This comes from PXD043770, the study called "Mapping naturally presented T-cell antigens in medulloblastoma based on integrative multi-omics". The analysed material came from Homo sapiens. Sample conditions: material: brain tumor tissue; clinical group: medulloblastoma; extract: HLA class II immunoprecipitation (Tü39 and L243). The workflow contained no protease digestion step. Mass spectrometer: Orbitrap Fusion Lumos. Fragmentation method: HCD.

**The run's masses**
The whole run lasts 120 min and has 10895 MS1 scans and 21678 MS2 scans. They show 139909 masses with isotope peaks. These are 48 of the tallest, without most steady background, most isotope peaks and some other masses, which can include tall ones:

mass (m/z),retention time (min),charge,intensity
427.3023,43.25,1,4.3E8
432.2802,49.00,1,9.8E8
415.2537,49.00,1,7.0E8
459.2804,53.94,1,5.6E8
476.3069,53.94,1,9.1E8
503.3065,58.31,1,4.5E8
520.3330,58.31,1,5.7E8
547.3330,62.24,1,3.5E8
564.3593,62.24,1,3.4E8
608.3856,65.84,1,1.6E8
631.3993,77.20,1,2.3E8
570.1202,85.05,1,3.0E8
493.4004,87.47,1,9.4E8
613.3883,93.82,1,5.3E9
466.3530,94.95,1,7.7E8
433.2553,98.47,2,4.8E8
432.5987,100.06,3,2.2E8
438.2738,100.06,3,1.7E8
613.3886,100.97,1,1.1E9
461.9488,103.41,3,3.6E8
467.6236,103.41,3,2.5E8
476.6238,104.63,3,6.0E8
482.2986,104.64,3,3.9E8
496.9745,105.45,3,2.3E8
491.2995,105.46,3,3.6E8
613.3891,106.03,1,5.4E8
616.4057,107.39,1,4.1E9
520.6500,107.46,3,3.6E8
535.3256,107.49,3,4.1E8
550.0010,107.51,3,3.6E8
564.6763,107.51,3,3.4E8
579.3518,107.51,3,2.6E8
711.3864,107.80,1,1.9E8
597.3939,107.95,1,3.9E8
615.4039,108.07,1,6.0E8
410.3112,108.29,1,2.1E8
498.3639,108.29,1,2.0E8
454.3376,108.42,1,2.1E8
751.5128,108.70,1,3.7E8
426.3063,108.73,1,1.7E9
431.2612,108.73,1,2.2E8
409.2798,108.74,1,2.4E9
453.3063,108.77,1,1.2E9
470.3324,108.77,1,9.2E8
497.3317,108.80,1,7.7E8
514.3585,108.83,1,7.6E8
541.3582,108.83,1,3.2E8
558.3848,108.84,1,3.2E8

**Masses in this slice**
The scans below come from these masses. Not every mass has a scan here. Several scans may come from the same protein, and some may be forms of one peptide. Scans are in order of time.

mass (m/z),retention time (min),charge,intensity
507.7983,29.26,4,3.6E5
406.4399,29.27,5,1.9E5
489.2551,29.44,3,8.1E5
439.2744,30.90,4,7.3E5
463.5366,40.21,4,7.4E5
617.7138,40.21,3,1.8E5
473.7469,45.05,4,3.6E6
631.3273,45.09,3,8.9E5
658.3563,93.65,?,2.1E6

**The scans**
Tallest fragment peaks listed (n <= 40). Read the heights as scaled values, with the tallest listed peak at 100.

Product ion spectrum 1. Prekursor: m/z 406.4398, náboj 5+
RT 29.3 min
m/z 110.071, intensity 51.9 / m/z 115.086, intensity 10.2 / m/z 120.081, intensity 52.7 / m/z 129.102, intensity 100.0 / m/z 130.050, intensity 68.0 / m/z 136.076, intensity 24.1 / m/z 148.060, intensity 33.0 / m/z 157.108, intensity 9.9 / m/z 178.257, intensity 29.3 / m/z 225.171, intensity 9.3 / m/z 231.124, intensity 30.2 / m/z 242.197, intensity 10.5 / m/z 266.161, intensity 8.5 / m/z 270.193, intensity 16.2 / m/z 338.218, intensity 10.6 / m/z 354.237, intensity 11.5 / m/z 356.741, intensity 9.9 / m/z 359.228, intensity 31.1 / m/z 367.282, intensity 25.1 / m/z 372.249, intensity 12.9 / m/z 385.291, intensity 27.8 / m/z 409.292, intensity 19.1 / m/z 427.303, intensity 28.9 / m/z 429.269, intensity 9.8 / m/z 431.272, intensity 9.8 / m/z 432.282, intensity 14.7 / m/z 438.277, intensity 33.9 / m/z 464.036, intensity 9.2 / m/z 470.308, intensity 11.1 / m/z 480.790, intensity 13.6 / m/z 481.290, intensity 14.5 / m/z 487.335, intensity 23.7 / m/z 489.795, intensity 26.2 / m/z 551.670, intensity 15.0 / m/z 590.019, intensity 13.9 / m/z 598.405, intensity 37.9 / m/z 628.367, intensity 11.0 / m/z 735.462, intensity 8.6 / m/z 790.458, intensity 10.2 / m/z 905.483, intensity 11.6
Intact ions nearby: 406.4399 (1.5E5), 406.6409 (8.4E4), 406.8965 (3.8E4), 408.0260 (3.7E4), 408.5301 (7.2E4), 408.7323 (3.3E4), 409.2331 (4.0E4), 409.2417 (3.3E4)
Suggested sequence: RIISKHKDLRTKGFSLE (confidence 99%)
Protein: Calpain-1 catalytic subunit (CAPN1, P07384)
Labelled peaks: 110.07: Imm-H, 120.08: Imm-F, 130.05: y1-H2O, 148.06: y1, 242.20: a2, 266.16: int(KH), 270.19: b2, 359.23: b6-H2O(2+), 432.28: b7(2+), 470.31: b4, 480.79: b8-H2O(2+), 481.29: int(SKHK), 489.80: b8(2+), 590.02: b15(3+), 598.41: b5, 735.46: b6

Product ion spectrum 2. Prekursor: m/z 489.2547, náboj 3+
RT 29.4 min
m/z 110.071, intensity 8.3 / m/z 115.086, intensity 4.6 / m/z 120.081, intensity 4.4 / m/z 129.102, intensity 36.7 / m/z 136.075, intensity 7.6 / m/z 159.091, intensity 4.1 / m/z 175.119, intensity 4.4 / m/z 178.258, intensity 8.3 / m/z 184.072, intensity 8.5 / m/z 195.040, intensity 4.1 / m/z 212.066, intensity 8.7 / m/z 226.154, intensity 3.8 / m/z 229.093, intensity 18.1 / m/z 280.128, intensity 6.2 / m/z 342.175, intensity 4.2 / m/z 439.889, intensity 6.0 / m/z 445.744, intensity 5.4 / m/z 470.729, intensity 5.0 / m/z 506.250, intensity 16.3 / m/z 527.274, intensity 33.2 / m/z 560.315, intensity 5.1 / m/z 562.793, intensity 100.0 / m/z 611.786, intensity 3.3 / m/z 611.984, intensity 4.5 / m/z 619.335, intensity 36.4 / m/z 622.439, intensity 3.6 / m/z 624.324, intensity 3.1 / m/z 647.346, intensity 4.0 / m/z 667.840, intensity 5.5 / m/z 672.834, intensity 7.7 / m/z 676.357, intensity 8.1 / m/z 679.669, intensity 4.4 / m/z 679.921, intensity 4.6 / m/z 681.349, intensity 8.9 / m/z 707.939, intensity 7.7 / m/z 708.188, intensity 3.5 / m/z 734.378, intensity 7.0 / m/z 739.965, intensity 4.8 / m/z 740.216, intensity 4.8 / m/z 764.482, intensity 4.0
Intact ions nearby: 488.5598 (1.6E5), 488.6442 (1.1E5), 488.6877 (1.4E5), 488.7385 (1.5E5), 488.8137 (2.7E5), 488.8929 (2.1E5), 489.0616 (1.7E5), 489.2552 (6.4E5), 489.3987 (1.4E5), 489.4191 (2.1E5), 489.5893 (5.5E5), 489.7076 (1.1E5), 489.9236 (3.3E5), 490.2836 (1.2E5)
Suggested sequence: NNIAYRSSSANRL (confidence 99%)
Protein: Cartilage acidic protein 1 (CRTAC1, Q9NQ79)
Labelled peaks: 136.08: Imm-Y, 212.07: b2-NH3, 229.09: b2, 342.18: b3, 445.74: y8(2+), 527.27: y9(2+), 560.32: y5, 562.79: y10(2+), 619.34: y11(2+), 647.35: y6, 676.36: y12(2+), 734.38: y7

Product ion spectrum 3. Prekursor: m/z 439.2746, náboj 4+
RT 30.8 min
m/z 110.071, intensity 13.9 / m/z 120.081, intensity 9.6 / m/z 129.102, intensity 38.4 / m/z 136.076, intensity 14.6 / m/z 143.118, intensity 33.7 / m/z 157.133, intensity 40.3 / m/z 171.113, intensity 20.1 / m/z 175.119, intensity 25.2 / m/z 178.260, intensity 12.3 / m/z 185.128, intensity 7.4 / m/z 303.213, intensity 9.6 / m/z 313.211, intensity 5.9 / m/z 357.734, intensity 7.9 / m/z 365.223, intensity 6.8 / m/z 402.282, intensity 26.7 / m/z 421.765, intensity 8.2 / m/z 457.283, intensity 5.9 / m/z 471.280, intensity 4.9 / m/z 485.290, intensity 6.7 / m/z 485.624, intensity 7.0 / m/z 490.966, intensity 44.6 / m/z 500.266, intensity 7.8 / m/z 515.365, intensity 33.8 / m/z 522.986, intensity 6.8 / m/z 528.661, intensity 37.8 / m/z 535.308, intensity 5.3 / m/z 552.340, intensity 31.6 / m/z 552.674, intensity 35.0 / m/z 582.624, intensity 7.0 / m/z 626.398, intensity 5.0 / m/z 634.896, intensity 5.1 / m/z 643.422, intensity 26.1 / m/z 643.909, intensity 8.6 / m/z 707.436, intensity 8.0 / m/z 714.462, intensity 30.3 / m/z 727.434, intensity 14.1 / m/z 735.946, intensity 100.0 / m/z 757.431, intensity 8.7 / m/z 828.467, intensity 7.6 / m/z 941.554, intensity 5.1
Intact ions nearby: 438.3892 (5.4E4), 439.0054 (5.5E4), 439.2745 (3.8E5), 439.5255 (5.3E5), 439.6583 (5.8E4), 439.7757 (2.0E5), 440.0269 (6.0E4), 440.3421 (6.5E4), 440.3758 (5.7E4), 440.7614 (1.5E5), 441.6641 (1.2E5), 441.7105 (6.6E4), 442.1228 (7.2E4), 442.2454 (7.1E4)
Suggested sequence: VAIGQKRSTVAQLVKR (confidence 99%)
Protein: ATP synthase F(1) complex subunit alpha, mitochondrial (ATP5F1A, P25705)
Labelled peaks: 143.12: a2, 157.13: int(AI-CO), 171.11: b2, 175.12: y1, 185.13: int(AI), 303.21: y2, 357.73: y6(2+), 402.28: y3, 471.28: b9(2+), 490.97: y13(3+), 515.37: y4, 528.66: y14(3+), 552.34: y15(3+), 552.67: y15(3+) isotope, 626.40: y5-NH3, 634.90: y11-NH3(2+), 643.42: y5, 707.44: y12(2+), 714.46: y6, 727.43: y13-NH3(2+), 735.95: y13(2+), 941.55: b9

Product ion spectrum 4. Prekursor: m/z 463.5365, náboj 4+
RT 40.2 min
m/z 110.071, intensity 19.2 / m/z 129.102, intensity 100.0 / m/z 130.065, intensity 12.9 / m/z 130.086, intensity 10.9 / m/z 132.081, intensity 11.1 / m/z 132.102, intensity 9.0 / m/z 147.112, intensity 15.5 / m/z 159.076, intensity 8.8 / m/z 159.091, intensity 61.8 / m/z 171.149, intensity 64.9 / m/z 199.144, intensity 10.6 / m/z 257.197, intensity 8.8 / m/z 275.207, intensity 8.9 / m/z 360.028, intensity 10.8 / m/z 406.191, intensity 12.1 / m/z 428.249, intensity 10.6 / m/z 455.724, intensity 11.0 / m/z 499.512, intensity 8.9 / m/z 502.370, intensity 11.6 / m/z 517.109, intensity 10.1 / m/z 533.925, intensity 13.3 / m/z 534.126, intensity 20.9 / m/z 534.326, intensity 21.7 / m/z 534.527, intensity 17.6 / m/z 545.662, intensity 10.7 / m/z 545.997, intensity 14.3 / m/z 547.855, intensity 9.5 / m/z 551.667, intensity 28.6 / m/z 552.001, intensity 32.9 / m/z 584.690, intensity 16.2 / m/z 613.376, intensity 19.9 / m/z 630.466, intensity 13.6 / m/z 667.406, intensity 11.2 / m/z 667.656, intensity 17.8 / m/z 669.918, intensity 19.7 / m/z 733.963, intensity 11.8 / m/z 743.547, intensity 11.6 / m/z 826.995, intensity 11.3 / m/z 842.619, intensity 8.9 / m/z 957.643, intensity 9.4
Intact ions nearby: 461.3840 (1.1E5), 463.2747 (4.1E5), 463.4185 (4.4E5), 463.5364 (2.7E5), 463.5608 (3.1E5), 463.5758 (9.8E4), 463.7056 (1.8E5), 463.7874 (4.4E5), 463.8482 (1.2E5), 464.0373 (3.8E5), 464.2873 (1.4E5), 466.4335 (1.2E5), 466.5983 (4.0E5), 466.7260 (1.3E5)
Suggested sequence: VVGEKIMHDVIKKVKK (confidence 99%)
Protein: Syntaxin-binding protein 1 (STXBP1, P61764)
Labelled peaks: 110.07: Imm-H, 129.10: y1-H2O, 130.09: y1-NH3, 147.11: y1, 171.15: a2, 199.14: b2, 257.20: y2-H2O, 275.21: y2, 428.25: int(GEKI), 502.37: y4, 547.86: y9(2+), 551.67: y14(3+), 552.00: y14(3+) isotope, 584.69: y15(3+), 613.38: y10(2+), 630.47: y5, 669.92: y11(2+), 733.96: y12(2+), 743.55: y6, 827.00: y14(2+), 842.62: y7, 957.64: y8

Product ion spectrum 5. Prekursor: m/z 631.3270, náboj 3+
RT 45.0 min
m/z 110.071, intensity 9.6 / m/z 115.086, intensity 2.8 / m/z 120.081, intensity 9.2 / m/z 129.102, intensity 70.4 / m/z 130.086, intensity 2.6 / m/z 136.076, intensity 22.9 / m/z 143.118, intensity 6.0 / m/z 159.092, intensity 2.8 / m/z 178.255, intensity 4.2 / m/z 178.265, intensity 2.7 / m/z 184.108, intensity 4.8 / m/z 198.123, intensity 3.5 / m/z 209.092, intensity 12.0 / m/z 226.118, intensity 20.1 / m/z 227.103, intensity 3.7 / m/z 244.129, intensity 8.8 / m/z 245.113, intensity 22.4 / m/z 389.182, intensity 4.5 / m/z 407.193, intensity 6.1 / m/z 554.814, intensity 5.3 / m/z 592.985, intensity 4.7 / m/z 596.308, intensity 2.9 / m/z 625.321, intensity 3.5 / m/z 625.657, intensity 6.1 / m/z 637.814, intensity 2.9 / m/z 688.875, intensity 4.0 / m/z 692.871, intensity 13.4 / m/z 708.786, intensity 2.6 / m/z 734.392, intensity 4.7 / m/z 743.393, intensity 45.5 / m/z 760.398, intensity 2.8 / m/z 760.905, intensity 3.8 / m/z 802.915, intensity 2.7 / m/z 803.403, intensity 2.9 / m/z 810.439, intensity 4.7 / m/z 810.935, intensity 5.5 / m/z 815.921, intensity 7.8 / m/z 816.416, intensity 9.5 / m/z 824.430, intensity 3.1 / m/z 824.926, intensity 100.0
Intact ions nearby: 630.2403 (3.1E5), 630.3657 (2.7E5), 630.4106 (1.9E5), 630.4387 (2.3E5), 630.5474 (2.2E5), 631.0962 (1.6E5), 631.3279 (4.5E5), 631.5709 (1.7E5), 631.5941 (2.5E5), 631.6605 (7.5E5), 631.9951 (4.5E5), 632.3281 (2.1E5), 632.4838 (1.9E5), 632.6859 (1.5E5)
Suggested sequence: DKYTFELSRRTHLPE (confidence 90%)
Protein: Vitamin D-binding protein (GC, P02774)
Labelled peaks: 110.07: Imm-H, 120.08: Imm-F, 136.08: Imm-Y, 226.12: b2-H2O, 227.10: b2-NH3, 244.13: b2, 245.11: y2, 389.18: b3-H2O, 407.19: b3, 554.81: y9(2+), 592.99: y14(3+), 596.31: y5, 625.32: precursor-H2O(3+), 625.66: precursor-H2O(3+) isotope, 692.87: y11(2+), 734.39: y6-H2O, 743.39: y12(2+), 815.92: b13-NH3(2+), 816.42: y13-NH3(2+), 824.43: b13(2+), 824.93: y13(2+)

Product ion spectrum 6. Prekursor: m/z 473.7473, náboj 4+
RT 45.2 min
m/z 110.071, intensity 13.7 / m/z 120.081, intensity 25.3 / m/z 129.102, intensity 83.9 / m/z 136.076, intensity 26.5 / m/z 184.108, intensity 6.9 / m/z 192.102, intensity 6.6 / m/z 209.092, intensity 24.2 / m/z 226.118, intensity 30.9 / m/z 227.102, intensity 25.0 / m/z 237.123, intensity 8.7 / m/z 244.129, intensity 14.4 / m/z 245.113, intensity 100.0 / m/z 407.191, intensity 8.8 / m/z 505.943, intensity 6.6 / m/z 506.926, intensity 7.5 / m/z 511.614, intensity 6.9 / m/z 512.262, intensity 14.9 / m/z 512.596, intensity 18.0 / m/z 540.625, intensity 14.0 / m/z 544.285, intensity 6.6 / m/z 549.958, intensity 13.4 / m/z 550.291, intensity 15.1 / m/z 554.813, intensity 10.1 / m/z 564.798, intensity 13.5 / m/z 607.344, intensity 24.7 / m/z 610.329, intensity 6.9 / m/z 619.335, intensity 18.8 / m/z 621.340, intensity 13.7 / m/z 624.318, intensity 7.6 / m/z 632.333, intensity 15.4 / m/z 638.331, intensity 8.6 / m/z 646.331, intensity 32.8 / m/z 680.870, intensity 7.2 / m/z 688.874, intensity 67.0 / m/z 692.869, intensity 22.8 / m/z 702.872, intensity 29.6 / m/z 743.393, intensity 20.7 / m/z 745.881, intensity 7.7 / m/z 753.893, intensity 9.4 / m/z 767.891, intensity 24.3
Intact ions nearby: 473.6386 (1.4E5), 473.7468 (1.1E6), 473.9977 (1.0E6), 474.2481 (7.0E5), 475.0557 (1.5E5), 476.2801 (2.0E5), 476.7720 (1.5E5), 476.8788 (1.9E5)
The same neutral mass as scan 5, at another charge and at about the same time. Recurring here: that scan's b2, b3, y2, y9(2+), y11(2+) and y12(2+).
Suggested sequence: DKYTFELSRRTHLPE (confidence 98%)
Protein: Vitamin D-binding protein (GC, P02774)
Labelled peaks: 110.07: Imm-H, 120.08: Imm-F, 136.08: Imm-Y, 226.12: b2-H2O, 227.10: b2-NH3, 244.13: b2, 245.11: y2, 407.19: b3, 512.26: b12(3+), 512.60: b12(3+) isotope, 549.96: b13(3+), 550.29: y13(3+), 554.81: y9(2+), 610.33: y10-H2O(2+), 619.34: y10(2+), 692.87: y11(2+), 743.39: y12(2+), 767.89: b12(2+)

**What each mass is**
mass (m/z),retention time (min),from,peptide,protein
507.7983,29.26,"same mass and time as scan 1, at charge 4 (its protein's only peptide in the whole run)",RIISKHKDLRTKGFSLE,CAPN1 (rests on one peptide)
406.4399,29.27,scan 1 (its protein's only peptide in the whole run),RIISKHKDLRTKGFSLE,CAPN1 (rests on one peptide)
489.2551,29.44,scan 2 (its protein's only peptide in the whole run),NNIAYRSSSANRL,CRTAC1 (rests on one peptide)
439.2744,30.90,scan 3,VAIGQKRSTVAQLVKR,ATP5F1A
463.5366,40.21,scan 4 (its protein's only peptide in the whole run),VVGEKIMHDVIKKVKK,STXBP1 (rests on one peptide)
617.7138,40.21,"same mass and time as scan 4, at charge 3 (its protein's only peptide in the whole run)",VVGEKIMHDVIKKVKK,STXBP1 (rests on one peptide)
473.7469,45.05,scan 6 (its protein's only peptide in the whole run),DKYTFELSRRTHLPE,GC (rests on one peptide)
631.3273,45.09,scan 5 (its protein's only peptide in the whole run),DKYTFELSRRTHLPE,GC (rests on one peptide)
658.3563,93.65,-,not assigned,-